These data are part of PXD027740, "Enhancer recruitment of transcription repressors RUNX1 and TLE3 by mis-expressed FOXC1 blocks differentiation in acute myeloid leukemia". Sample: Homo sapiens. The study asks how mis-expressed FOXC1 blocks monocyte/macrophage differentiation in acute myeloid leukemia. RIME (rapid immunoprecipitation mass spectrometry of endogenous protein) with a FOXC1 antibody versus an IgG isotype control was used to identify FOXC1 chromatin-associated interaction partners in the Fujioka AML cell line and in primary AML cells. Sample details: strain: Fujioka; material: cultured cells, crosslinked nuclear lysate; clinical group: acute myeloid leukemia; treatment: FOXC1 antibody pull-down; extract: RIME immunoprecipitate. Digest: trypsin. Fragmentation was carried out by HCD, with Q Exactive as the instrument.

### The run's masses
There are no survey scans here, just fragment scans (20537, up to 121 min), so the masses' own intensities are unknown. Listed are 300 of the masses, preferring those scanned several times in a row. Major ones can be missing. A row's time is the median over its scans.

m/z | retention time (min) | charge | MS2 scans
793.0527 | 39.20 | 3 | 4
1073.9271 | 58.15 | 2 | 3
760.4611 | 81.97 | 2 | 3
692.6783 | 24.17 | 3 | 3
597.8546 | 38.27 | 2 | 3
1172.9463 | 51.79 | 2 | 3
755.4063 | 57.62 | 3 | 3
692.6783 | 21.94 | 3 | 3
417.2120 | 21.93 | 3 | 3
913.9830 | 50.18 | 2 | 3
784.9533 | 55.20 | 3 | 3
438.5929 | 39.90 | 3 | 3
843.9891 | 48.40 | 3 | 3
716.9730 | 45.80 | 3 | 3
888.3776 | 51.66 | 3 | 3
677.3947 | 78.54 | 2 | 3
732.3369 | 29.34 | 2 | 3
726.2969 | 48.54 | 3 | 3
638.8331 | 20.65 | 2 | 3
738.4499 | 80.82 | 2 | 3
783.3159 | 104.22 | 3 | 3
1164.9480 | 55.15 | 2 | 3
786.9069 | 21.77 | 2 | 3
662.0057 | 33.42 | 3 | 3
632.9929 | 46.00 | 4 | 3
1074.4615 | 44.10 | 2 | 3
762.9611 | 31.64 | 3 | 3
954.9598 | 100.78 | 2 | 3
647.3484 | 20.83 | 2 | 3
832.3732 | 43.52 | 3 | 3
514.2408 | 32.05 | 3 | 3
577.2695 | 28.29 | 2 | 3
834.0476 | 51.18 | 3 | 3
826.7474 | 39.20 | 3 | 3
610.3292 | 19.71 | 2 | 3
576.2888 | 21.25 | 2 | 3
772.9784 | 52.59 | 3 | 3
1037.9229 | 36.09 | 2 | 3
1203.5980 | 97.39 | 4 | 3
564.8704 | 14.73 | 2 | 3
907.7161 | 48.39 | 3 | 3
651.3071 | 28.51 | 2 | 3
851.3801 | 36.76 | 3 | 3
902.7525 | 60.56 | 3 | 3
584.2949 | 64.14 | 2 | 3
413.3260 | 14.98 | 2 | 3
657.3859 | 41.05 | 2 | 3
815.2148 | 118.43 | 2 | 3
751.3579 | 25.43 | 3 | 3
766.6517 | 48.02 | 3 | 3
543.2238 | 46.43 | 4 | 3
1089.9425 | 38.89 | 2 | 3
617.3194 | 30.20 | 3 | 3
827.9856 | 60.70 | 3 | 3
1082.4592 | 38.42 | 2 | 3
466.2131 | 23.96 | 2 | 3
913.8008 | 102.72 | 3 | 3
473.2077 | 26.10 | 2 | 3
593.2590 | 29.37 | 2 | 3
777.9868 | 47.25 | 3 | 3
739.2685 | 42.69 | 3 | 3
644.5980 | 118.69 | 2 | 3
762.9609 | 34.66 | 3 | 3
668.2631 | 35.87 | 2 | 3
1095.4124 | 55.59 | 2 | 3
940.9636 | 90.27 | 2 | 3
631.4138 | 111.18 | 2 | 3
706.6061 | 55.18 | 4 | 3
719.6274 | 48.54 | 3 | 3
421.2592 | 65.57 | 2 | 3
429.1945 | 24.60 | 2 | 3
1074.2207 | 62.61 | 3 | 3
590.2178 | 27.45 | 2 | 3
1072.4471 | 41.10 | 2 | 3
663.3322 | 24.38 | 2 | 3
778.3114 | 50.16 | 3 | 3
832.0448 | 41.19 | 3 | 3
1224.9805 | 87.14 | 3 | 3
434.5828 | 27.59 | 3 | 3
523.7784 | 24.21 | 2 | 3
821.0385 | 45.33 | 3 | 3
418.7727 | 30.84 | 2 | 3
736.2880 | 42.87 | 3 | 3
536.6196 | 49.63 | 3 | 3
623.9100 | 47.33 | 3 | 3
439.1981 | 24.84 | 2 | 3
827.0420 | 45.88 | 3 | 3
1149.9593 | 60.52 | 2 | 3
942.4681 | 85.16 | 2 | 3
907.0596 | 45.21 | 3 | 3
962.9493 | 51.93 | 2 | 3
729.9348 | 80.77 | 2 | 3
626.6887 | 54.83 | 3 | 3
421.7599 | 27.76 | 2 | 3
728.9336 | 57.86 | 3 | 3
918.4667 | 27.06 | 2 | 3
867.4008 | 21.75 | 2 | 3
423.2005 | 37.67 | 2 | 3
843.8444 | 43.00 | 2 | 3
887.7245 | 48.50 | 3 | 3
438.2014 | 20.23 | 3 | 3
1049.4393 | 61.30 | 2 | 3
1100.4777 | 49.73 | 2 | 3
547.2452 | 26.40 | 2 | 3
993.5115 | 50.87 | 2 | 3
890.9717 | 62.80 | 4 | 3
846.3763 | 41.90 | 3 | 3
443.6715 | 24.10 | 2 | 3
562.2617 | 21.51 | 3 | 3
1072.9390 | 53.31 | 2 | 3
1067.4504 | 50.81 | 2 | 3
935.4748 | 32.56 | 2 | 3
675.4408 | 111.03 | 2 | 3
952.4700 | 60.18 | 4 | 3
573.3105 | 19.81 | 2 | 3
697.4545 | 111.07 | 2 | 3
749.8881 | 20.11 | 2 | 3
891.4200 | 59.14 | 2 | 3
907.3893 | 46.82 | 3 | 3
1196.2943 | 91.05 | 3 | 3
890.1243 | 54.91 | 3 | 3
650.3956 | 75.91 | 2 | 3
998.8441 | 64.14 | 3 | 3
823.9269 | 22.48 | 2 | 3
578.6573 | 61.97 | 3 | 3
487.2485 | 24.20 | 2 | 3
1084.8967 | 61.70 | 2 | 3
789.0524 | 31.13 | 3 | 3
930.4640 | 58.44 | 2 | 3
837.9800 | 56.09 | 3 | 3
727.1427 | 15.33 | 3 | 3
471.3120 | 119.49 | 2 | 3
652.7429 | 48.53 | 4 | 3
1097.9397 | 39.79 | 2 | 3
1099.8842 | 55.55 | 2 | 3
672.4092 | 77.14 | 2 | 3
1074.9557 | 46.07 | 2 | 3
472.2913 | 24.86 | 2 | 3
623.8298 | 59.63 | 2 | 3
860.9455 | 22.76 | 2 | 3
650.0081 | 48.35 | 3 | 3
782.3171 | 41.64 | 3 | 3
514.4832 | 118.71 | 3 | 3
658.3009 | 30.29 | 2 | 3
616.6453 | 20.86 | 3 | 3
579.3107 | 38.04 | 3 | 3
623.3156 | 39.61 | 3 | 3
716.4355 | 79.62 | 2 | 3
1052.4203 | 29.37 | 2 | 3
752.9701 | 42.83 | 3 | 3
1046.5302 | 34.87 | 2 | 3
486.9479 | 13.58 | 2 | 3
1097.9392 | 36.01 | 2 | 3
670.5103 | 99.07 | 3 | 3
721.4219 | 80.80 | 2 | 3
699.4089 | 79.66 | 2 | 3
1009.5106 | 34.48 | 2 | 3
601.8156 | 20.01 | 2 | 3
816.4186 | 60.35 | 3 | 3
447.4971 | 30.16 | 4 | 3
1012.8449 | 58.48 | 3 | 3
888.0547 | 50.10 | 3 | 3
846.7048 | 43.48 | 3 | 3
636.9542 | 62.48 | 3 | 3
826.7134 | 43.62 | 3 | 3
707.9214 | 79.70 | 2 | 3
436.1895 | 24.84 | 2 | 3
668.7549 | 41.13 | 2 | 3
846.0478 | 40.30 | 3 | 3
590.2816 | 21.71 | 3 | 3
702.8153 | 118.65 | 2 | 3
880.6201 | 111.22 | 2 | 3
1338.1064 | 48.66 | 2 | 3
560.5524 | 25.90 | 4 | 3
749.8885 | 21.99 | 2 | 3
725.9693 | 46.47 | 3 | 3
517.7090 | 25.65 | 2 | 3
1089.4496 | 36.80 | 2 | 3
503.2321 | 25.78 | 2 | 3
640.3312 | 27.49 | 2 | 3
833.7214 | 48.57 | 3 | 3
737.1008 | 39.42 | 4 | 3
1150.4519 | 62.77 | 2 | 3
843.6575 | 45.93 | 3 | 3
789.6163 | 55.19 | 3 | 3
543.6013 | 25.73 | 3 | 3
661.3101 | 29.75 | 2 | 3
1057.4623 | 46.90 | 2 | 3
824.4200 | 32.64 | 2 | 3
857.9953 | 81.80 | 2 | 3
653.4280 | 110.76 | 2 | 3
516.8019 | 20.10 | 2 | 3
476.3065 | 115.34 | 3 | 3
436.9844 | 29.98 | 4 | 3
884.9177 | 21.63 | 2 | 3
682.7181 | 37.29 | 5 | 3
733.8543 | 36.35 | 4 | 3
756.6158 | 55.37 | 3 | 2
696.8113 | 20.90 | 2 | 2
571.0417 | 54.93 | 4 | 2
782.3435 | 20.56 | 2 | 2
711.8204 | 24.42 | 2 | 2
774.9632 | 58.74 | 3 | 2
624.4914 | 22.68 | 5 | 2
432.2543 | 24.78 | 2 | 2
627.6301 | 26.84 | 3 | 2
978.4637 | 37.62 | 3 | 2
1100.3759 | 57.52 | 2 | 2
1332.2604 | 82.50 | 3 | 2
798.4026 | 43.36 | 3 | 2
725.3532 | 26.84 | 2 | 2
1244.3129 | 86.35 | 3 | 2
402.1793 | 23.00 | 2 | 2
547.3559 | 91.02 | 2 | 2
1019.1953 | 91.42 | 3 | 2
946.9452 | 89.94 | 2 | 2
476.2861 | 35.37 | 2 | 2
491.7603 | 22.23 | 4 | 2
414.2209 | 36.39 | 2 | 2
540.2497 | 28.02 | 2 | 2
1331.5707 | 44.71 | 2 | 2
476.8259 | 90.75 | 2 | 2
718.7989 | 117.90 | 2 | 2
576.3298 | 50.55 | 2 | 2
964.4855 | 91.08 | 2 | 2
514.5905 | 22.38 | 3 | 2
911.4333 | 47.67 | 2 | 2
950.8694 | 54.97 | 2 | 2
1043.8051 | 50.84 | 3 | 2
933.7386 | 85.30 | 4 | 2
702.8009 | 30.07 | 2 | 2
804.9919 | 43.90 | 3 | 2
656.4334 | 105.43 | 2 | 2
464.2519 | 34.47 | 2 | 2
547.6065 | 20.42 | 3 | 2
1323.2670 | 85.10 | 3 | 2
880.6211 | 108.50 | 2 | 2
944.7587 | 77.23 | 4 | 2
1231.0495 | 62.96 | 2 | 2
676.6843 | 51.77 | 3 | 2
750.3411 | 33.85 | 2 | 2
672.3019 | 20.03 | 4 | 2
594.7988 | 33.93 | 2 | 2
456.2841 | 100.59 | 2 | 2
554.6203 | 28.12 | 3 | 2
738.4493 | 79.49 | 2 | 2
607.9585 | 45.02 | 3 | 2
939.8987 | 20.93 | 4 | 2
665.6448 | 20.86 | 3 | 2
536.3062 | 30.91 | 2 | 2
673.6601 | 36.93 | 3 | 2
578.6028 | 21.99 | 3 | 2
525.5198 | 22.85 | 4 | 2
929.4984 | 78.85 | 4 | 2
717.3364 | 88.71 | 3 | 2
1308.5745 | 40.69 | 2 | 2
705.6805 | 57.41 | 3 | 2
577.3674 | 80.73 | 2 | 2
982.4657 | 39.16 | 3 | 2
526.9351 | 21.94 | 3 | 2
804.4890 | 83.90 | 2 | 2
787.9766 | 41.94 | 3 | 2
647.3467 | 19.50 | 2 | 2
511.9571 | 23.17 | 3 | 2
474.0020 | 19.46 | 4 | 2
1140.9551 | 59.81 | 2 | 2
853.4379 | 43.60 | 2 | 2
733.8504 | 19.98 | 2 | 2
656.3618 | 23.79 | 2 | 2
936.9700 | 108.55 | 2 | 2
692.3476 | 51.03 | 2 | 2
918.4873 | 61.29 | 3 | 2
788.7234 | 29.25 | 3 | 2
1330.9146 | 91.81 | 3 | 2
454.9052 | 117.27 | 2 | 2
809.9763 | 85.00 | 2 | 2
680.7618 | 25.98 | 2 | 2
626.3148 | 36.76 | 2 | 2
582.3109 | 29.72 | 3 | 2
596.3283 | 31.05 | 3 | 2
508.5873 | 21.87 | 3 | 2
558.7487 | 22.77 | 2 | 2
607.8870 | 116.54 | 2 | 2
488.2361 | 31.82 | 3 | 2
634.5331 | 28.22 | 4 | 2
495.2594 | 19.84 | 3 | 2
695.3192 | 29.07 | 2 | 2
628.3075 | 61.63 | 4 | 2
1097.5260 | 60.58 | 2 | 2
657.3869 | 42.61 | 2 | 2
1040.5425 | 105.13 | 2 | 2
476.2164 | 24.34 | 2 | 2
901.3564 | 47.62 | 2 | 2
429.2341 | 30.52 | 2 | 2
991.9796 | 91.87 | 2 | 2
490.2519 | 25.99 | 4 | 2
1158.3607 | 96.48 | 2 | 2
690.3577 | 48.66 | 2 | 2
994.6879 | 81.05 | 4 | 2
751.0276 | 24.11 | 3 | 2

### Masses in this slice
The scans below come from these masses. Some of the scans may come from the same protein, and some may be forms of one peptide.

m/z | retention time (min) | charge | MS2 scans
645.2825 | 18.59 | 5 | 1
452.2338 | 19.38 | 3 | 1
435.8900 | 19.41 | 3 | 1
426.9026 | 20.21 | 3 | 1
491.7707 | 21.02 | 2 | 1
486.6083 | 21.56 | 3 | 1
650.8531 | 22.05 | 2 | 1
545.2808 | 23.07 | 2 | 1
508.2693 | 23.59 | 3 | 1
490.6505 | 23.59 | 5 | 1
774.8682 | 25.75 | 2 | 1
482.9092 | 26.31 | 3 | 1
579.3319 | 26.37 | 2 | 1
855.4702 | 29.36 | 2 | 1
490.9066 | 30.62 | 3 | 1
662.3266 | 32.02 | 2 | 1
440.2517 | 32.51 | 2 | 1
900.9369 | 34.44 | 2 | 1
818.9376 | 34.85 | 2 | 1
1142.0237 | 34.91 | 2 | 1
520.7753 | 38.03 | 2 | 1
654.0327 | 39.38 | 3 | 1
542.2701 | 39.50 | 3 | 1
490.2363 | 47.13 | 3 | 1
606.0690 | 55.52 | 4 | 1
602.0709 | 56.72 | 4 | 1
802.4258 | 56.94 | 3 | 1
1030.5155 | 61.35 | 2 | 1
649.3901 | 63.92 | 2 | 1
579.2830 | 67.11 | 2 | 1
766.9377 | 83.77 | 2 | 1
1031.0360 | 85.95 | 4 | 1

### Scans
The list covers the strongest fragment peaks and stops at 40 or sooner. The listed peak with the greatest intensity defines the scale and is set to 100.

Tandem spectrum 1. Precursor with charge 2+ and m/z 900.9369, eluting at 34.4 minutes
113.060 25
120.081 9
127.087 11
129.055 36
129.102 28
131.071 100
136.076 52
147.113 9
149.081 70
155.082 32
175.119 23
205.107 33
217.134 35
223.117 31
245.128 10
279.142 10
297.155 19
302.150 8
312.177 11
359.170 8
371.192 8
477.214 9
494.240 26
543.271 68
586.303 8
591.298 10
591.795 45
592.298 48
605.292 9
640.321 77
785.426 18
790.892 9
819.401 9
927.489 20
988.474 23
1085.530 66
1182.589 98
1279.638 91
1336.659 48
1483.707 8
Best candidate: YGPFGPPPPSQASSGQAR
ID confidence: near certain
Not ruled out: none
From: Wilms tumor protein (WT1, P19544)
Peak identities: y1 at 175.119, y6 at 605.292, y10 at 988.474, y11 at 1085.530, y11++ at 543.271, y12 at 1182.589, y12++ at 591.795, y13 at 1279.638, y13++ at 640.321, y14 at 1336.659, y15 at 1483.707, y16++ at 790.892, y17++ at 819.401, internal GP-CO at 127.087, internal GP at 155.082, internal PF-CO at 217.134, internal PF at 245.128, internal GPF at 302.150, internal GPFG at 359.170, Imm-F at 120.081, Imm-Y at 136.076, y12++ iso1 at 592.298

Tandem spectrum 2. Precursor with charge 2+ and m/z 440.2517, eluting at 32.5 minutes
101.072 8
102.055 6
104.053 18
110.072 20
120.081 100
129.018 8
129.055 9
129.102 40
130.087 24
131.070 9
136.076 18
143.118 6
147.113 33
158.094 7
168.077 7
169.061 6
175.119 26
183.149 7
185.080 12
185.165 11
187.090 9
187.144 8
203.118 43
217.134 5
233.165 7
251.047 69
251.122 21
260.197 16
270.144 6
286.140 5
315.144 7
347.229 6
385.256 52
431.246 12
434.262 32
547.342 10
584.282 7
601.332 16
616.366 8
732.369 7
Best candidate: QGFISSLK
ID confidence: near certain
Not ruled out: none
From: SEC23-interacting protein (SEC23IP, Q9Y6Y8)
Peak identities: y1 at 147.113, y2 at 260.197, y3 at 347.229, y4 at 434.262, y5 at 547.342, y1-H2O at 129.102, y1-NH3 at 130.087, b2-H2O at 168.077, b2-NH3 at 169.061, b3-H2O at 315.144, a1 at 101.072, a2 at 158.094, p-H2O++ at 431.246, Imm-F at 120.081

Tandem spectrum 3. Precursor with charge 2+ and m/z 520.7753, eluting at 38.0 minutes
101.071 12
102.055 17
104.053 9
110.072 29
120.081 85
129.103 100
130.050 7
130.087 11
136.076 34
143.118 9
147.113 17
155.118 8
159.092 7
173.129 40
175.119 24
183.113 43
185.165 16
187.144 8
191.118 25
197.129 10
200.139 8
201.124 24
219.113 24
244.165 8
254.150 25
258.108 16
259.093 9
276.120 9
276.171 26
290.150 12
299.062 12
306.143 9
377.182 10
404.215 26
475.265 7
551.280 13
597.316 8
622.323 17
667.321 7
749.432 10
Best candidate: LSAFAFKQE
ID confidence: near certain
Not ruled out: none
From: WD repeat and HMG-box DNA-binding protein 1 (WDHD1, O75717)
Peak identities: y2 at 276.120, y3 at 404.215, y4 at 551.280, y5 at 622.323, b2 at 201.124, y1-H2O at 130.050, y2-H2O at 258.108, y2-NH3 at 259.093, b2-H2O at 183.113, b3-H2O at 254.150, a2 at 173.129, a3 at 244.165, internal AF-CO at 191.118, internal AF at 219.113, internal FK at 276.171, internal AFA at 290.150, internal SAF at 306.143, internal SAFA at 377.182, internal AFKQ at 475.265, Imm-Q at 101.071, Imm-E at 102.055, Imm-F at 120.081

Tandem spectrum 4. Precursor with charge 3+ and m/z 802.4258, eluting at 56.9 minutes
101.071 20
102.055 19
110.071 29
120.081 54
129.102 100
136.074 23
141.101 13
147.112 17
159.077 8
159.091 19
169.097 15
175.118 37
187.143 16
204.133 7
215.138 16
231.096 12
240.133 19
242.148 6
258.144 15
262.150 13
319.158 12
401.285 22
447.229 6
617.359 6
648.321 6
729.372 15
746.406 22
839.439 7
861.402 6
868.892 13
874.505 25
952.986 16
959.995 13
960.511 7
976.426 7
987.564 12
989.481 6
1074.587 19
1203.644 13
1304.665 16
Best candidate: KETELQMQLTESLKETDLLR
ID confidence: very likely
Not ruled out: none
From: FK506-binding protein 15 (FKBP15, Q5T1M5)
Peak identities: y1 at 175.118, y3 at 401.285, y5 at 617.359, y6 at 746.406, y7 at 874.505, y8 at 987.564, y10 at 1203.644, b2 at 258.144, b6 at 729.372, b2-H2O at 240.133, Imm-Q at 101.071, Imm-E at 102.055

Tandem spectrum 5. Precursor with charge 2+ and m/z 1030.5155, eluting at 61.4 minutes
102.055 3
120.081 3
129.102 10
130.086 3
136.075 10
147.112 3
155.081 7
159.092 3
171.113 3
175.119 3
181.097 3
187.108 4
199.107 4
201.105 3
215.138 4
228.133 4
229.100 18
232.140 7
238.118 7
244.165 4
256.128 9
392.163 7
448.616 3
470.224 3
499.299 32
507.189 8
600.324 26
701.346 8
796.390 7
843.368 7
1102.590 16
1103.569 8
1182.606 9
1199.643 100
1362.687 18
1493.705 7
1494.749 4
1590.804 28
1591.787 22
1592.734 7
Best candidate: DVGPTPMYPPTYLEPGIGR
ID confidence: very likely
Not ruled out: none
From: LIM domain-binding protein 1 (LDB1, Q86U70)
Peak identities: y1 at 175.119, y2 at 232.140, y5 at 499.299, y10 at 1102.590, y11 at 1199.643, y11++ at 600.324, y14 at 1590.804, b5 at 470.224, y11-NH3 at 1182.606, b8-H2O at 843.368, a2 at 187.108, internal GP at 155.081, internal GI at 171.113, internal PT-H2O at 181.097, internal PT at 199.107, internal PM-CO at 201.105, internal GIG at 228.133, internal PM at 229.100, internal GPT-H2O at 238.118, internal GPT at 256.128, internal PMY at 392.163, internal PPTYLE at 701.346, Imm-E at 102.055, Imm-Y at 136.075

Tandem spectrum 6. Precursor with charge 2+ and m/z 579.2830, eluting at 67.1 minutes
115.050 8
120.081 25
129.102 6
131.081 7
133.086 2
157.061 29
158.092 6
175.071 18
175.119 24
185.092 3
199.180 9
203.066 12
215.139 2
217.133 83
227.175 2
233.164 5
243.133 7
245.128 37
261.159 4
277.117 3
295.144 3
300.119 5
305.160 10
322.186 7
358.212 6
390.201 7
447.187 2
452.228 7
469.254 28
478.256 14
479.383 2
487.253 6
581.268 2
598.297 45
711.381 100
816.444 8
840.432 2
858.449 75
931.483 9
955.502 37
Best candidate: SDPFLEFFR
ID confidence: near certain
Not ruled out: none
From: Copine-1 (CPNE1, Q99829)
Peak identities: y1 at 175.119, y2 at 322.186, y3 at 469.254, y4 at 598.297, y5 at 711.381, y6 at 858.449, y7 at 955.502, y7++ at 478.256, b2 at 203.066, b3 at 300.119, b4 at 447.187, y1-NH3 at 158.092, y2-NH3 at 305.160, y3-NH3 at 452.228, y4-NH3 at 581.268, y6-H2O at 840.432, a2 at 175.071, internal LE-CO at 215.139, internal PF-CO at 217.133, internal FL-CO at 233.164, internal LE at 243.133, internal PF at 245.128, internal FL at 261.159, internal EF at 277.117, internal FF at 295.144, internal PFL at 358.212, internal FLE at 390.201, internal PFLE at 487.253, Imm-F at 120.081

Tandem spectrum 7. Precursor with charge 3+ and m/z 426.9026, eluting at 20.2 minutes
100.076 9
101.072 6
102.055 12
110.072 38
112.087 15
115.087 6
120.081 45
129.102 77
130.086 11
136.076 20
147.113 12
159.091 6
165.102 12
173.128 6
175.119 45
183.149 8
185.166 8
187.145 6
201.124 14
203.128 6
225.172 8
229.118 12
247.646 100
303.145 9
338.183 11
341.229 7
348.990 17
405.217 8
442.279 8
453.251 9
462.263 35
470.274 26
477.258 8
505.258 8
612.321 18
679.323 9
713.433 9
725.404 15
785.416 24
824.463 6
Best candidate: RLAELSDYRR
ID confidence: near certain
Not ruled out: none
From: RNA-binding protein 14 (RBM14, Q96PK6)
Peak identities: y1 at 175.119, y3++ at 247.646, y6++ at 405.217, y8++ at 505.258, b3 at 341.229, b4 at 470.274, b7 at 785.416, y3-NH3 at 477.258, y5-NH3 at 679.323, b4-NH3 at 453.251, a4 at 442.279, Imm-E at 102.055, Imm-R-NH3 at 112.087, Imm-Y at 136.076

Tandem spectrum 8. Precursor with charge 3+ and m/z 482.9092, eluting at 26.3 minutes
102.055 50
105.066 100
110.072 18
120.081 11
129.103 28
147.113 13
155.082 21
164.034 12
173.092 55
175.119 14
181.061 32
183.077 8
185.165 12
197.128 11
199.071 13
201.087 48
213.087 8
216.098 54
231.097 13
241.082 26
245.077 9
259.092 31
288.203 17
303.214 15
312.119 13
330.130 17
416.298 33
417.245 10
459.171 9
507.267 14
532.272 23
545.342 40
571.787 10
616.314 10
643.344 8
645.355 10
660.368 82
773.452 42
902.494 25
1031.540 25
Best candidate: SQAEEEIDEIRK
ID confidence: near certain
Not ruled out: none
From: FK506-binding protein 15 (FKBP15, Q5T1M5)
Peak identities: y1 at 147.113, y2 at 303.214, y3 at 416.298, y4 at 545.342, y5 at 660.368, y6 at 773.452, y7 at 902.494, y8 at 1031.540, y10++ at 616.314, b2 at 216.098, y1-H2O at 129.103, y5-NH3 at 643.344, y8-H2O++ at 507.267, y9-H2O++ at 571.787, b2-NH3 at 199.071, internal AEE-H2O at 312.119, internal AEE at 330.130, internal AEEE at 459.171, Imm-E at 102.055

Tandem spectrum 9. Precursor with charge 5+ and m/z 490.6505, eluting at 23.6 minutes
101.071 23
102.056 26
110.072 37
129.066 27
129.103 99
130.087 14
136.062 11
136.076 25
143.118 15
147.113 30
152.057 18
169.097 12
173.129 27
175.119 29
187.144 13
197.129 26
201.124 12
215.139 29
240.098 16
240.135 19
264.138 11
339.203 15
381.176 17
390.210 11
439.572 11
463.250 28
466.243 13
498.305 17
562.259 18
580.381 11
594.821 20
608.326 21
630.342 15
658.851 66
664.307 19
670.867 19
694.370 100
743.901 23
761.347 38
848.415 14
Best candidate: ELSSTEAGSTVAGAALRPSHHSQR
ID confidence: very likely
Not ruled out: none
From: FK506-binding protein 15 (FKBP15, Q5T1M5)
Peak identities: y1 at 175.119, y3 at 390.210, y4++ at 264.138, y7 at 848.415, y10++ at 594.821, y11++ at 630.342, y12++ at 658.851, y12+++ at 439.572, y13++ at 694.370, y13+++ at 463.250, y14++ at 743.901, a1 at 102.056, a2 at 215.139, internal AG at 129.066, internal LS-CO at 173.129, internal LS at 201.124, Imm-Q at 101.071, Imm-H at 110.072

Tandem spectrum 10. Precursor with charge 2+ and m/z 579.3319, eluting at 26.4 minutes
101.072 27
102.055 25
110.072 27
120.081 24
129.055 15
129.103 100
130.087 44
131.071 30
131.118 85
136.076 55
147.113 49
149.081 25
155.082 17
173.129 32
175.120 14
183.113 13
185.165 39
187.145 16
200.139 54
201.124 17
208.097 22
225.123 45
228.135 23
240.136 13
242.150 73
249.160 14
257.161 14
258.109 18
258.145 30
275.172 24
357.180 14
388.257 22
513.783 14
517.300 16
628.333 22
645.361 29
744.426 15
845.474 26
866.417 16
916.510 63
Best candidate: LQATVQELQK
ID confidence: near certain
Not ruled out: none
From: Coronin-1A (CORO1A, P31146)
Peak identities: y1 at 147.113, y2 at 275.172, y3 at 388.257, y4 at 517.300, y5 at 645.361, y6 at 744.426, y7 at 845.474, y8 at 916.510, b2 at 242.150, y1-H2O at 129.103, y1-NH3 at 130.087, y2-H2O at 257.161, y2-NH3 at 258.145, y5-NH3 at 628.333, y9-H2O++ at 513.783, b2-NH3 at 225.123, internal VQE at 357.180, Imm-Q at 101.072, Imm-E at 102.055

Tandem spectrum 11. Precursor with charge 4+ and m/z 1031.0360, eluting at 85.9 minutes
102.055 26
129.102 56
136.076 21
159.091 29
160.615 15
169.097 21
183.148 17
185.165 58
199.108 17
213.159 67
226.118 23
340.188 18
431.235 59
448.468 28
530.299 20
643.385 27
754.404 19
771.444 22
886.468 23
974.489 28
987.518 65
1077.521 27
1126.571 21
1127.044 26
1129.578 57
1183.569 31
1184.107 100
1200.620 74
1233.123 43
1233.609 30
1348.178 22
Best candidate: VILDNEEQRELQKLEEGEVNVLDNLAAATDQLVQQR picked at isotope +1
ID confidence: likely
Not ruled out: VILDNEEQRELQKLEEGEVNVLDN[Deamidated]LAAATDQLVQQR, long shot
Either deamidation, or the instrument picked a heavier isotope.
From: E3 ubiquitin-protein ligase TRIM22 (TRIM22, Q8IYM9)
Peak identities for the first candidate: y3 at 431.235, y4 at 530.299, y5 at 643.385, y6 at 771.444, y7 at 886.468, y8 at 987.518, y10 at 1129.578, y11 at 1200.620, b2 at 213.159, b19++ at 1126.571, b21++ at 1233.123, a2 at 185.165, Imm-E at 102.055

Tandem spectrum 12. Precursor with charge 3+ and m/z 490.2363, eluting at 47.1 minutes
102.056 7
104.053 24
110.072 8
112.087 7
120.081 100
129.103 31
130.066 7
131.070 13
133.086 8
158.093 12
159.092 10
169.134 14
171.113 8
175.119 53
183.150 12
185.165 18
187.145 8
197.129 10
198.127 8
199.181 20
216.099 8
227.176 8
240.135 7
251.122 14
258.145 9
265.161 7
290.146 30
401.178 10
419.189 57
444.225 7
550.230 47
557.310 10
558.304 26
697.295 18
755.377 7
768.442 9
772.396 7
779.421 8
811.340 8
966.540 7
Best candidate: KEWLTNFMEDR
ID confidence: near certain
Not ruled out: none
From: DNA topoisomerase 2-alpha (TOP2A, P11388) (or a close relative)
Peak identities: y1 at 175.119, y2 at 290.146, y3 at 419.189, y4 at 550.230, y5 at 697.295, y6 at 811.340, b2 at 258.145, b3 at 444.225, b4 at 557.310, b6 at 772.396, y1-NH3 at 158.093, y3-H2O at 401.178, b2-H2O at 240.135, b6-NH3 at 755.377, internal TN at 216.099, Imm-E at 102.056, Imm-M at 104.053, Imm-R-NH3 at 112.087, Imm-F at 120.081, Imm-W at 159.092

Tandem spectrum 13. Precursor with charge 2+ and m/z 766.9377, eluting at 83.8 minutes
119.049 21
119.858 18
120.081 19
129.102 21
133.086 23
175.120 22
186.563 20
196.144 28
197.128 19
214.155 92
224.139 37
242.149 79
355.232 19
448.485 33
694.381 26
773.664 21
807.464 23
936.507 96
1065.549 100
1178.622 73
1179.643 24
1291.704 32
Best candidate: QLILEEIFTSLAR
ID confidence: near certain
Not ruled out: none
From: Nipped-B-like protein (NIPBL, Q6KC79)
Peak identities: y1 at 175.120, y6 at 694.381, y7 at 807.464, y8 at 936.507, y9 at 1065.549, y10 at 1178.622, y11 at 1291.704, b2 at 242.149, b3 at 355.232, b2-H2O at 224.139, a2 at 214.155, Imm-F at 120.081

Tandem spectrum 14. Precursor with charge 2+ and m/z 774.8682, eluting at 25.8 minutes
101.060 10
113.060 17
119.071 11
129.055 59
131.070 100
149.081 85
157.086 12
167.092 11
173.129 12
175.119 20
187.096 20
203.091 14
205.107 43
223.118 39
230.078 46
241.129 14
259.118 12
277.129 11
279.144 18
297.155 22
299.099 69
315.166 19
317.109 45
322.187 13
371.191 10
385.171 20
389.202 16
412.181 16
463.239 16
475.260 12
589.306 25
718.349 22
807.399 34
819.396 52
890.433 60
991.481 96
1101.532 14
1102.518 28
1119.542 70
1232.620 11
Best candidate: NN[Deamidated]SLQTATENTQAR
ID confidence: toss-up
Not ruled out: N[Deamidated]NSLQTATENTQAR, toss-up
The peaks do not settle the modification site.
From: FK506-binding protein 15 (FKBP15, Q5T1M5)
Peak identities for the first candidate: y1 at 175.119, y4 at 475.260, y5 at 589.306, y6 at 718.349, y7 at 819.396, y8 at 890.433, y9 at 991.481, y10 at 1119.542, y11 at 1232.620, b2 at 230.078, b3 at 317.109, y10-H2O at 1101.532, y10-NH3 at 1102.518, b3-H2O at 299.099, b4-H2O at 412.181

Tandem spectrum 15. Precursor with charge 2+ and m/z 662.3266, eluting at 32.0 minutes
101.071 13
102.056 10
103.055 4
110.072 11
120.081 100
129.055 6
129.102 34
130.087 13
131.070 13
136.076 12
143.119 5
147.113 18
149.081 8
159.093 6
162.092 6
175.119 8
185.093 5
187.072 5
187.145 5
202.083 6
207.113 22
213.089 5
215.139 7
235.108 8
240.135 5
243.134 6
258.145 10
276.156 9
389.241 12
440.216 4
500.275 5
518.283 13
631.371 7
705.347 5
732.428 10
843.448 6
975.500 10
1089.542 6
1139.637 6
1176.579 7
Best candidate: FSNDQTIELEK
ID confidence: near certain
Not ruled out: none
From: Hematopoietically-expressed homeobox protein HHEX (HHEX, Q03014)
Peak identities: y1 at 147.113, y2 at 276.156, y3 at 389.241, y4 at 518.283, y5 at 631.371, y8 at 975.500, y9 at 1089.542, y10 at 1176.579, b2 at 235.108, y1-H2O at 129.102, y1-NH3 at 130.087, y2-H2O at 258.145, y4-H2O at 500.275, y7-NH3 at 843.448, a2 at 207.113, internal TI-CO at 187.145, internal SN at 202.083, internal TI at 215.139, internal IE at 243.134, Imm-Q at 101.071, Imm-E at 102.056, Imm-F at 120.081

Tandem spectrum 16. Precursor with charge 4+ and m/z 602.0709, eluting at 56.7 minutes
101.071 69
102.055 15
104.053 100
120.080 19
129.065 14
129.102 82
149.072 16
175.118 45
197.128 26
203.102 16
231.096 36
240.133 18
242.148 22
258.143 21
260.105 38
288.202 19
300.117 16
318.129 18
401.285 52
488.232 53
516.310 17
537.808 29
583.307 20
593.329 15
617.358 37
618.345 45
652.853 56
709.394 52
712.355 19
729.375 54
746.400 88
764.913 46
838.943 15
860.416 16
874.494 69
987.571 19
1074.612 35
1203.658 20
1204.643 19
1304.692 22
The same neutral mass as scan 4, at another charge and at about the same time. Shared peaks include scan 4's b6, y1, y3, y5, y6, y7, y8 and y10.
Best candidate: KETELQMQLTESLKETDLLR
ID confidence: near certain
Not ruled out: none
From: FK506-binding protein 15 (FKBP15, Q5T1M5)
Peak identities: y1 at 175.118, y2 at 288.202, y3 at 401.285, y4 at 516.310, y5 at 617.358, y6 at 746.400, y7 at 874.494, y8 at 987.571, y9 at 1074.612, y9++ at 537.808, y10 at 1203.658, y11 at 1304.692, y11++ at 652.853, y12++ at 709.394, y14++ at 838.943, b2 at 258.143, b4 at 488.232, b6 at 729.375, b7 at 860.416, y10-H2O++ at 593.329, y13-NH3++ at 764.913, b2-H2O at 240.133, b5-H2O at 583.307, internal ET-CO at 203.102, internal ET at 231.096, internal LQ at 242.148, internal QM at 260.105, internal TES-H2O at 300.117, internal TES at 318.129, Imm-Q at 101.071, Imm-E at 102.055, Imm-M at 104.053

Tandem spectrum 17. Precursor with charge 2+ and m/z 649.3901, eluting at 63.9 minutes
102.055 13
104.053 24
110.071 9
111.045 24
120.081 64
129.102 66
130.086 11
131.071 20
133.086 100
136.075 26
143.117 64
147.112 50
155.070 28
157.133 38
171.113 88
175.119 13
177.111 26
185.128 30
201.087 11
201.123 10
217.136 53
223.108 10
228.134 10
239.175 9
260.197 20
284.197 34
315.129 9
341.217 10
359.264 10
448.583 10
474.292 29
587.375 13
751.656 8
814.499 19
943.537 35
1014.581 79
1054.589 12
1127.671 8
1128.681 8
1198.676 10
Best candidate: VAIAENLLDVIK
ID confidence: near certain
Not ruled out: none
From: Protein ELYS (AHCTF1, Q8WYP5)
Peak identities: y1 at 147.112, y2 at 260.197, y3 at 359.264, y4 at 474.292, y5 at 587.375, y7 at 814.499, y8 at 943.537, y9 at 1014.581, y10 at 1127.671, b2 at 171.113, b3 at 284.197, y1-H2O at 129.102, y1-NH3 at 130.086, a2 at 143.117, internal AI-CO at 157.133, internal AI at 185.128, internal AE at 201.087, internal NL at 228.134, internal AEN at 315.129, internal NLL at 341.217, Imm-E at 102.055, y10 iso1 at 1128.681

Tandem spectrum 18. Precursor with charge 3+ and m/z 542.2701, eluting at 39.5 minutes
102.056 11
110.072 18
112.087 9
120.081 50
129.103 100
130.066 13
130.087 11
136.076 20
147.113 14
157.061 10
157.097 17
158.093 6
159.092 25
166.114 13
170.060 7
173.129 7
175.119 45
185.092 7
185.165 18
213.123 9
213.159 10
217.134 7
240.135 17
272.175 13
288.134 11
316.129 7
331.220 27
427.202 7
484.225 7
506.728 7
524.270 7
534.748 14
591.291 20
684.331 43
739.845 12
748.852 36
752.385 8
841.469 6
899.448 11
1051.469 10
Best candidate: KEWLTNFMEDRR
ID confidence: near certain
Not ruled out: none
From: DNA topoisomerase 2-alpha (TOP2A, P11388) (or a close relative)
Peak identities: y1 at 175.119, y2 at 331.220, y2++ at 166.114, y6++ at 427.202, y7++ at 484.225, y8++ at 534.748, y9++ at 591.291, y10++ at 684.331, y11++ at 748.852, y1-NH3 at 158.093, y8-NH3 at 1051.469, y11-H2O++ at 739.845, b2-H2O at 240.135, internal EW-CO at 288.134, internal EW at 316.129, Imm-E at 102.056, Imm-R-NH3 at 112.087, Imm-F at 120.081, Imm-W at 159.092

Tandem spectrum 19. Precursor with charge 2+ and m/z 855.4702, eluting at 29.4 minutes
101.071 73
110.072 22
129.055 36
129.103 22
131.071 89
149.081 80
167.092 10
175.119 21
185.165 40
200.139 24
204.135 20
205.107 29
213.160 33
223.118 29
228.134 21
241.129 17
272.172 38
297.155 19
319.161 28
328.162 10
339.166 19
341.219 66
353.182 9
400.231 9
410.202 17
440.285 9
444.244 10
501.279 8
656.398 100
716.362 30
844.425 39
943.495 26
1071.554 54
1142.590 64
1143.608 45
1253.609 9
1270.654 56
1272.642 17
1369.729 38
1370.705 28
Best candidate: VLQVQAQVQSQTQPR
ID confidence: near certain
Not ruled out: none
From: Cip1-interacting zinc finger protein (CIZ1, Q9ULV3)
Peak identities: y1 at 175.119, y2 at 272.172, y3 at 400.231, y4 at 501.279, y6 at 716.362, y7 at 844.425, y8 at 943.495, y9 at 1071.554, y10 at 1142.590, y11 at 1270.654, y12 at 1369.729, b2 at 213.160, b3 at 341.219, b4 at 440.285, y11-NH3 at 1253.609, a2 at 185.165, internal QV-CO at 200.139, internal QV at 228.134, internal QAQ at 328.162, Imm-Q at 101.071

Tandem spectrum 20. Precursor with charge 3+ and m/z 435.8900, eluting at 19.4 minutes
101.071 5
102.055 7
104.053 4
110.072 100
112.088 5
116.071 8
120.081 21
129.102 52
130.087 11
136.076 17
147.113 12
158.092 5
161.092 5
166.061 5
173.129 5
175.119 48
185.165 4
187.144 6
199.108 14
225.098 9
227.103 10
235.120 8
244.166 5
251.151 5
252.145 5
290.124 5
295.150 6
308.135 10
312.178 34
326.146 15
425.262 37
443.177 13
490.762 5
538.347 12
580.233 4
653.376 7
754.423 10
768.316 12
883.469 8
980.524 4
Best candidate: TSHPETDILHR
ID confidence: near certain
Not ruled out: none
From: Proline-rich protein 12 (PRR12, Q9ULL5)
Peak identities: y1 at 175.119, y2 at 312.178, y3 at 425.262, y4 at 538.347, y5 at 653.376, y6 at 754.423, y7 at 883.469, y8 at 980.524, y8++ at 490.762, b3 at 326.146, b7 at 768.316, y1-NH3 at 158.092, y2-NH3 at 295.150, b3-H2O at 308.135, a2 at 161.092, internal PE-CO at 199.108, internal SH at 225.098, internal PE at 227.103, internal HP at 235.120, internal LH at 251.151, internal PETD at 443.177, Imm-E at 102.055, Imm-H at 110.072, Imm-R-NH3 at 112.088

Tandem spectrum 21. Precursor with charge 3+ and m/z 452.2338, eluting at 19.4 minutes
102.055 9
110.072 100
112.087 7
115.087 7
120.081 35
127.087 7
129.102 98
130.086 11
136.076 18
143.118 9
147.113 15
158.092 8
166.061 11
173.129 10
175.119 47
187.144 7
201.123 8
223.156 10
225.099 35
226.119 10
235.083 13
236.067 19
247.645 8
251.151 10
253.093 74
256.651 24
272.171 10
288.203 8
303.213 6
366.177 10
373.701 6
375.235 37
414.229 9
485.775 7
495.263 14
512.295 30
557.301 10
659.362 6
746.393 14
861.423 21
Best candidate: DHIKDSFHSLR
ID confidence: near certain
Not ruled out: none
From: Protein max (MAX, P61244)
Peak identities: y1 at 175.119, y2 at 288.203, y3 at 375.235, y4 at 512.295, y4++ at 256.651, y5 at 659.362, y6 at 746.393, y6++ at 373.701, y7 at 861.423, y8++ at 495.263, b2 at 253.093, b3 at 366.177, y1-NH3 at 158.092, y4-H2O++ at 247.645, b2-H2O at 235.083, a2 at 225.099, internal SL-CO at 173.129, internal SL at 201.123, internal HI-CO at 223.156, internal HI at 251.151, Imm-H at 110.072, Imm-R-NH3 at 112.087, Imm-F at 120.081

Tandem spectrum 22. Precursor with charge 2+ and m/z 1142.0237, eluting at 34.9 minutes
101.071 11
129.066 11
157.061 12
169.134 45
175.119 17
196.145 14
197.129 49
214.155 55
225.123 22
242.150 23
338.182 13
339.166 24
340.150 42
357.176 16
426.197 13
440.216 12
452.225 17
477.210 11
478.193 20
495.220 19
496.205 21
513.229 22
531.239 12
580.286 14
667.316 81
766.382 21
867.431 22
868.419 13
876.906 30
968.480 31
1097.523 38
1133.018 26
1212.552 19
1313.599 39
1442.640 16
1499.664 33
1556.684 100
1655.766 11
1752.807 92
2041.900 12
Best candidate: QIDSSPVGGETDETTVSQNYR
ID confidence: near certain
Not ruled out: none
From: Protein transport protein Sec16A (SEC16A, O15027)
Peak identities: y1 at 175.119, y2 at 338.182, y3 at 452.225, y4 at 580.286, y5 at 667.316, y6 at 766.382, y7 at 867.431, y8 at 968.480, y9 at 1097.523, y10 at 1212.552, y11 at 1313.599, y12 at 1442.640, y13 at 1499.664, y14 at 1556.684, y15 at 1655.766, y16 at 1752.807, y16++ at 876.906, y19 at 2041.900, b2 at 242.150, b3 at 357.176, b5 at 531.239, b2-NH3 at 225.123, b3-H2O at 339.166, b3-NH3 at 340.150, b4-H2O at 426.197, b5-H2O at 513.229, a1 at 101.071, a2 at 214.155, p-H2O++ at 1133.018, internal PV-CO at 169.134, internal PV at 197.129, internal PVGGE at 440.216

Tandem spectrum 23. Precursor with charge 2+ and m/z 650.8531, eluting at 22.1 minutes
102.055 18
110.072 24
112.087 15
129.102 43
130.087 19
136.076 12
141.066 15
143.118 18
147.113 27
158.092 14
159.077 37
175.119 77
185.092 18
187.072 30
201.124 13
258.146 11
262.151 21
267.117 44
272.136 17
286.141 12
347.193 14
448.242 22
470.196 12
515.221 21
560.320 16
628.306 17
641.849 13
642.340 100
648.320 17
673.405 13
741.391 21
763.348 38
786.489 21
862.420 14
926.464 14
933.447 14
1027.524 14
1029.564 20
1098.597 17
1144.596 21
Best candidate: RDNELIGQTVR
ID confidence: near certain
Not ruled out: none
From: Transcription elongation factor SPT5 (SUPT5H, O00267)
Peak identities: y1 at 175.119, y5 at 560.320, y6 at 673.405, y7 at 786.489, y9 at 1029.564, y10 at 1144.596, b2 at 272.136, b4 at 515.221, b5 at 628.306, b6 at 741.391, b8 at 926.464, b9 at 1027.524, y1-NH3 at 158.092, p-H2O++ at 641.849, p-NH3++ at 642.340, internal TV at 201.124, Imm-E at 102.055, Imm-R-NH3 at 112.087

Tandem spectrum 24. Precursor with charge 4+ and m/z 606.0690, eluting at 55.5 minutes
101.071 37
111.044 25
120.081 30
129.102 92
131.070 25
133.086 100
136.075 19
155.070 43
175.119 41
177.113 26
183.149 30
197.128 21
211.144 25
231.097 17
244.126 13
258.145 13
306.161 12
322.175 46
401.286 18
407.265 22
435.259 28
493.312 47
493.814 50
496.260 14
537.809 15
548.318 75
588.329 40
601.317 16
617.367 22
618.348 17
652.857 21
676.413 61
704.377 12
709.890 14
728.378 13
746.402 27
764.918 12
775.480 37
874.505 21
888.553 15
Against scan 4, the neutral mass is about 15.99 Da heavier. Recurring here: that scan's b2, y1, y3, y5, y6 and y7.
Best candidate: KETELQM[Oxidation]QLTESLKETDLLR
ID confidence: very likely
Not ruled out: none
From: FK506-binding protein 15 (FKBP15, Q5T1M5)
Peak identities: y1 at 175.119, y3 at 401.286, y5 at 617.367, y6 at 746.402, y7 at 874.505, y9++ at 537.809, y11++ at 652.857, b2 at 258.145, b5 at 601.317, y13-NH3++ at 764.918, Imm-Q at 101.071

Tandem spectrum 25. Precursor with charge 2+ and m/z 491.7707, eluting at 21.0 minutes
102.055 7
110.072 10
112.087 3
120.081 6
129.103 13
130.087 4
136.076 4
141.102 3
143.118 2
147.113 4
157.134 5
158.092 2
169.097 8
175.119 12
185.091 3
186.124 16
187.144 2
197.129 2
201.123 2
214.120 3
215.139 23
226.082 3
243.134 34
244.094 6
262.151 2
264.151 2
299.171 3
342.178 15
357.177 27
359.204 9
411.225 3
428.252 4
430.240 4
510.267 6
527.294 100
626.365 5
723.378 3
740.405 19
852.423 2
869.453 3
Best candidate: LENVPAPSR
ID confidence: near certain
Not ruled out: none
From: Zinc finger protein Gfi-1 (GFI1, Q99684)
Peak identities: y1 at 175.119, y2 at 262.151, y3 at 359.204, y4 at 430.240, y5 at 527.294, y5++ at 264.151, y6 at 626.365, y7 at 740.405, y8 at 869.453, b2 at 243.134, b3 at 357.177, y1-NH3 at 158.092, y3-NH3 at 342.178, y5-NH3 at 510.267, y7-NH3 at 723.378, y8-NH3 at 852.423, a2 at 215.139, internal PA-CO at 141.102, internal PA at 169.097, internal PS at 185.091, internal NV-CO at 186.124, internal VP at 197.129, internal NV at 214.120, internal EN-H2O at 226.082, internal EN at 244.094, Imm-E at 102.055, Imm-R-NH3 at 112.087

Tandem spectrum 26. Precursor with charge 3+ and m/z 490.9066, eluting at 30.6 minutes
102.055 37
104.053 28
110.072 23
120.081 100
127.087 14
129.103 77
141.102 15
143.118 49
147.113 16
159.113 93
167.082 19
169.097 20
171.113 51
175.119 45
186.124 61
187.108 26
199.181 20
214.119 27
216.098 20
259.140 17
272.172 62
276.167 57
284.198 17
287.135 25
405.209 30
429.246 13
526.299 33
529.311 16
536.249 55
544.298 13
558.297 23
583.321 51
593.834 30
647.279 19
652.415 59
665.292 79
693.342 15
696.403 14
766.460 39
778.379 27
Best candidate: MKSQAFIEMETR
ID confidence: near certain
Not ruled out: none
From: Matrin-3 (MATR3, P43243)
Peak identities: y1 at 175.119, y2 at 276.167, y3 at 405.209, y4 at 536.249, y5 at 665.292, y6 at 778.379, b6 at 693.342, y2-NH3 at 259.140, y5-H2O at 647.279, internal SQA at 287.135, Imm-E at 102.055, Imm-M at 104.053, Imm-F at 120.081

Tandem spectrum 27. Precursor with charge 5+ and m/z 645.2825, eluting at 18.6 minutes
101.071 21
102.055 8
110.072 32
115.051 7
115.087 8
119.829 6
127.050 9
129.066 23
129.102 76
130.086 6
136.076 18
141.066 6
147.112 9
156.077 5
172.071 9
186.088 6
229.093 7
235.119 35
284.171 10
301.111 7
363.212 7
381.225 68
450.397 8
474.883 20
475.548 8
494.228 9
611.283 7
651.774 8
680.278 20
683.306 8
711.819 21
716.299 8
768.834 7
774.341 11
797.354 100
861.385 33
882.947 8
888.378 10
Best candidate: LKTDNAGDQHGGGGGGGGGAGAAGGGGGGENYDDPHK
ID confidence: very likely
Not ruled out: none
From: Heterogeneous nuclear ribonucleoprotein L (HNRNPL, P14866)
Peak identities: y1 at 147.112, y2 at 284.171, y3 at 381.225, y5 at 611.283, y6 at 774.341, y7 at 888.378, y13++ at 651.774, y14++ at 680.278, b15++ at 683.306, b16++ at 711.819, b16+++ at 474.883, b18++ at 768.834, b19++ at 797.354, b21++ at 861.385, y1-H2O at 129.102, y1-NH3 at 130.086, y3-H2O at 363.212, internal GG at 115.051, internal AG at 129.066, internal GGG at 172.071, internal NA at 186.088, internal GGGG at 229.093, internal PH at 235.119, Imm-Q at 101.071, Imm-E at 102.055, Imm-H at 110.072, Imm-Y at 136.076

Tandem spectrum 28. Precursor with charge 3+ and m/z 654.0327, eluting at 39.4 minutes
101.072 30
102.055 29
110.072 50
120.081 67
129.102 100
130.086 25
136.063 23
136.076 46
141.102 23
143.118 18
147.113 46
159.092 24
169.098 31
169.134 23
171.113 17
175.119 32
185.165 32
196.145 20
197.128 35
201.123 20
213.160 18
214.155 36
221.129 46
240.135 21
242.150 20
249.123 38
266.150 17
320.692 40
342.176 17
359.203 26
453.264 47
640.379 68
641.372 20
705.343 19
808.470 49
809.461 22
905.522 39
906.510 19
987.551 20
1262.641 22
Best candidate: QLLSQKPMEPPAPAIPSR
ID confidence: very likely
Not ruled out: none
From: Transcriptional-regulating factor 1 (TRERF1, Q96PN7)
Peak identities: y1 at 175.119, y3 at 359.203, y6 at 640.379, y6++ at 320.692, y8 at 808.470, y9 at 905.522, y9++ at 453.264, y12 at 1262.641, b2 at 242.150, y3-NH3 at 342.176, a1 at 101.072, a2 at 214.155, internal APA at 240.135, internal PPA at 266.150, Imm-E at 102.055

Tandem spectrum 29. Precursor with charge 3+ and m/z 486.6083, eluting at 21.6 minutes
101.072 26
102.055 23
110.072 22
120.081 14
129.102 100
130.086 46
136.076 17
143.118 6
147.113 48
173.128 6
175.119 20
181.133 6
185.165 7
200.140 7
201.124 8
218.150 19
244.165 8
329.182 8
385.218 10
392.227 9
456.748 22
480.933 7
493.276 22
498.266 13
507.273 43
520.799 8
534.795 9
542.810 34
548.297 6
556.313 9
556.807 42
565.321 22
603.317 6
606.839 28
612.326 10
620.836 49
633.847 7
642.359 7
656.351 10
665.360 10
Best candidate: RLDRLEETVQAK
ID confidence: near certain
Not ruled out: none
From: Coronin-1A (CORO1A, P31146)
Peak identities: y1 at 147.113, y2 at 218.150, b3 at 385.218, b6++ at 392.227, b7++ at 456.748, b8++ at 507.273, b9++ at 556.807, b10++ at 620.836, b11++ at 656.351, y1-H2O at 129.102, y1-NH3 at 130.086, y2-H2O at 200.140, y2-NH3 at 201.124, y3-NH3 at 329.182, b8-H2O++ at 498.266, b9-NH3++ at 548.297, b10-NH3++ at 612.326, p-NH3+++ at 480.933, Imm-Q at 101.072, Imm-E at 102.055

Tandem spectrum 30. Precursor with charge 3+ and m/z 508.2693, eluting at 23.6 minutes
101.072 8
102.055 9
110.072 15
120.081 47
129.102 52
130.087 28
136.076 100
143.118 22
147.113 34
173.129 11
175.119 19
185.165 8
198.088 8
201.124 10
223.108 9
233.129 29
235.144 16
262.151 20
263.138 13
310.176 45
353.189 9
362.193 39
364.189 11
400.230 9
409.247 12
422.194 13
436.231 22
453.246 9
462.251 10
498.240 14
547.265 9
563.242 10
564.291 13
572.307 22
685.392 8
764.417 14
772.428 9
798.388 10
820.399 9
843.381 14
Best candidate: SRKESYSIYVYK
ID confidence: near certain
Not ruled out: none
From: Histone H2B type 1-J (H2BC11, P06899) (or a close relative)
Peak identities: y1 at 147.113, y2 at 310.176, y3 at 409.247, y4 at 572.307, y5 at 685.392, y6 at 772.428, y1-H2O at 129.102, y1-NH3 at 130.087, b7-H2O at 820.399, internal YSI at 364.189, Imm-E at 102.055, Imm-Y at 136.076

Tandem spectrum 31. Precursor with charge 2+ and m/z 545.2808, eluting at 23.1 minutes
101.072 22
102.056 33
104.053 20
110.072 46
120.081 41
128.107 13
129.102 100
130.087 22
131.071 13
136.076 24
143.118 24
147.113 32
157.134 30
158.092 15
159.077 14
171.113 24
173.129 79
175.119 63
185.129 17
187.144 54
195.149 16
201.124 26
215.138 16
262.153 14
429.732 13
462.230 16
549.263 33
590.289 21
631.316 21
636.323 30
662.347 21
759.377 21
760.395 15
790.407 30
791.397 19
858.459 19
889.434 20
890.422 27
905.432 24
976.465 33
Best candidate: LGESLQSAER
ID confidence: very likely
Not ruled out: none
From: Kinesin-like protein KIF20A (KIF20A, O95235)
Peak identities: y1 at 175.119, y4 at 462.230, y5 at 590.289, y7 at 790.407, y9 at 976.465, b2 at 171.113, y1-NH3 at 158.092, a2 at 143.118, Imm-Q at 101.072, Imm-E at 102.056

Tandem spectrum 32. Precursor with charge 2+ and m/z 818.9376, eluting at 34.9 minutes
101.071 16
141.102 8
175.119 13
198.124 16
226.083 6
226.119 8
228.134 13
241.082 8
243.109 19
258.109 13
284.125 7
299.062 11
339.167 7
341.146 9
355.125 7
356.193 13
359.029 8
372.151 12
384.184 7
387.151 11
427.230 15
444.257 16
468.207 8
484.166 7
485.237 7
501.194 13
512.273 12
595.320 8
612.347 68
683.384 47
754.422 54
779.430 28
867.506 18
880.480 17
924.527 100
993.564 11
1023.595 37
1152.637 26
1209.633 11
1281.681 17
Best candidate: INQEEVGLAAPAPTAR
ID confidence: near certain
Not ruled out: none
From: Myeloid cell nuclear differentiation antigen (MNDA, P41218)
Peak identities: y1 at 175.119, y4 at 444.257, y6 at 612.347, y7 at 683.384, y8 at 754.422, y9 at 867.506, y10 at 924.527, y11 at 1023.595, y12 at 1152.637, y13 at 1281.681, b2 at 228.134, b3 at 356.193, b4 at 485.237, y4-NH3 at 427.230, y6-NH3 at 595.320, b3-NH3 at 339.167, b4-NH3 at 468.207, internal NQ at 243.109, internal QE at 258.109, internal NQE at 372.151, internal QEE at 387.151, internal NQEE at 501.194, Imm-Q at 101.071

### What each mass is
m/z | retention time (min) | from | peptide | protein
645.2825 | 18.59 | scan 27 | LKTDNAGDQHGGGGGGGGGAGAAGGGGGGENYDDPHK | HNRNPL
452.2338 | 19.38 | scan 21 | DHIKDSFHSLR | MAX
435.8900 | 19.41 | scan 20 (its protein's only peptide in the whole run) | TSHPETDILHR | PRR12 (rests on one peptide)
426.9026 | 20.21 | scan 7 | RLAELSDYRR | RBM14
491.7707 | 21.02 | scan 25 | LENVPAPSR | GFI1
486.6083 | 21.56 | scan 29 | RLDRLEETVQAK | CORO1A
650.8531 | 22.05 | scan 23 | RDNELIGQTVR | SUPT5H
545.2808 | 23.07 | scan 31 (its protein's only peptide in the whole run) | LGESLQSAER | KIF20A (rests on one peptide)
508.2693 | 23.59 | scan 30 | SRKESYSIYVYK | H2BC11 (or a close relative)
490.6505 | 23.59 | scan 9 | ELSSTEAGSTVAGAALRPSHHSQR | FKBP15
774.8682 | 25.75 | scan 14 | NN[Deamidated]SLQTATENTQAR (site uncertain) | FKBP15
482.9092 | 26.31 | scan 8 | SQAEEEIDEIRK | FKBP15
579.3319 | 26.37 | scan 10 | LQATVQELQK | CORO1A
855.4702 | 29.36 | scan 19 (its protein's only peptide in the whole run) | VLQVQAQVQSQTQPR | CIZ1 (rests on one peptide)
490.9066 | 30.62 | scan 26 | MKSQAFIEMETR | MATR3
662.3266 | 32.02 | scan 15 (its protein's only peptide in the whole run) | FSNDQTIELEK | HHEX (rests on one peptide)
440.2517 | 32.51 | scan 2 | QGFISSLK | SEC23IP
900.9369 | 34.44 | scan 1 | YGPFGPPPPSQASSGQAR | WT1
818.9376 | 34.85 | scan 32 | INQEEVGLAAPAPTAR | MNDA
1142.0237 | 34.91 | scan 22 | QIDSSPVGGETDETTVSQNYR | SEC16A
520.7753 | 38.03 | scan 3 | LSAFAFKQE | WDHD1
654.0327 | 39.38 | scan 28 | QLLSQKPMEPPAPAIPSR | TRERF1
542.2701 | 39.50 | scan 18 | KEWLTNFMEDRR | TOP2A (or a close relative)
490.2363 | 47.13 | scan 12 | KEWLTNFMEDR | TOP2A (or a close relative)
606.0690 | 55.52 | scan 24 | KETELQM[Oxidation]QLTESLKETDLLR | FKBP15
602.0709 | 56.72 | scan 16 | KETELQMQLTESLKETDLLR | FKBP15
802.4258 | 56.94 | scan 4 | KETELQMQLTESLKETDLLR | FKBP15
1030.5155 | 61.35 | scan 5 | DVGPTPMYPPTYLEPGIGR | LDB1
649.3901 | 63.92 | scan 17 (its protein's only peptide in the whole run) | VAIAENLLDVIK | AHCTF1 (rests on one peptide)
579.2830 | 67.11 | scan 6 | SDPFLEFFR | CPNE1
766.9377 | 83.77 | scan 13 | QLILEEIFTSLAR | NIPBL
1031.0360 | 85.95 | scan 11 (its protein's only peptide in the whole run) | VILDNEEQRELQKLEEGEVNVLDNLAAATDQLVQQR picked at isotope +1 (uncertain) | TRIM22 (rests on one peptide)

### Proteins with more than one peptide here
- Scans 4, 8, 9, 14, 16 and 24: 4 peptides of FK506-binding protein 15 (FKBP15, Q5T1M5). These scans cover residues 617-630, 665-684, 755-766 and 1137-1160 of its 1219 residues.
- Scans 10 and 29: 2 peptides of Coronin-1A (CORO1A, P31146). These scans cover residues 440-461 of its 461 residues.
- Scans 12 and 18: 2 peptides of DNA topoisomerase 2-alpha (TOP2A, P11388). These scans cover residues 662-673 of its 1531 residues. Each could also come from a close relative.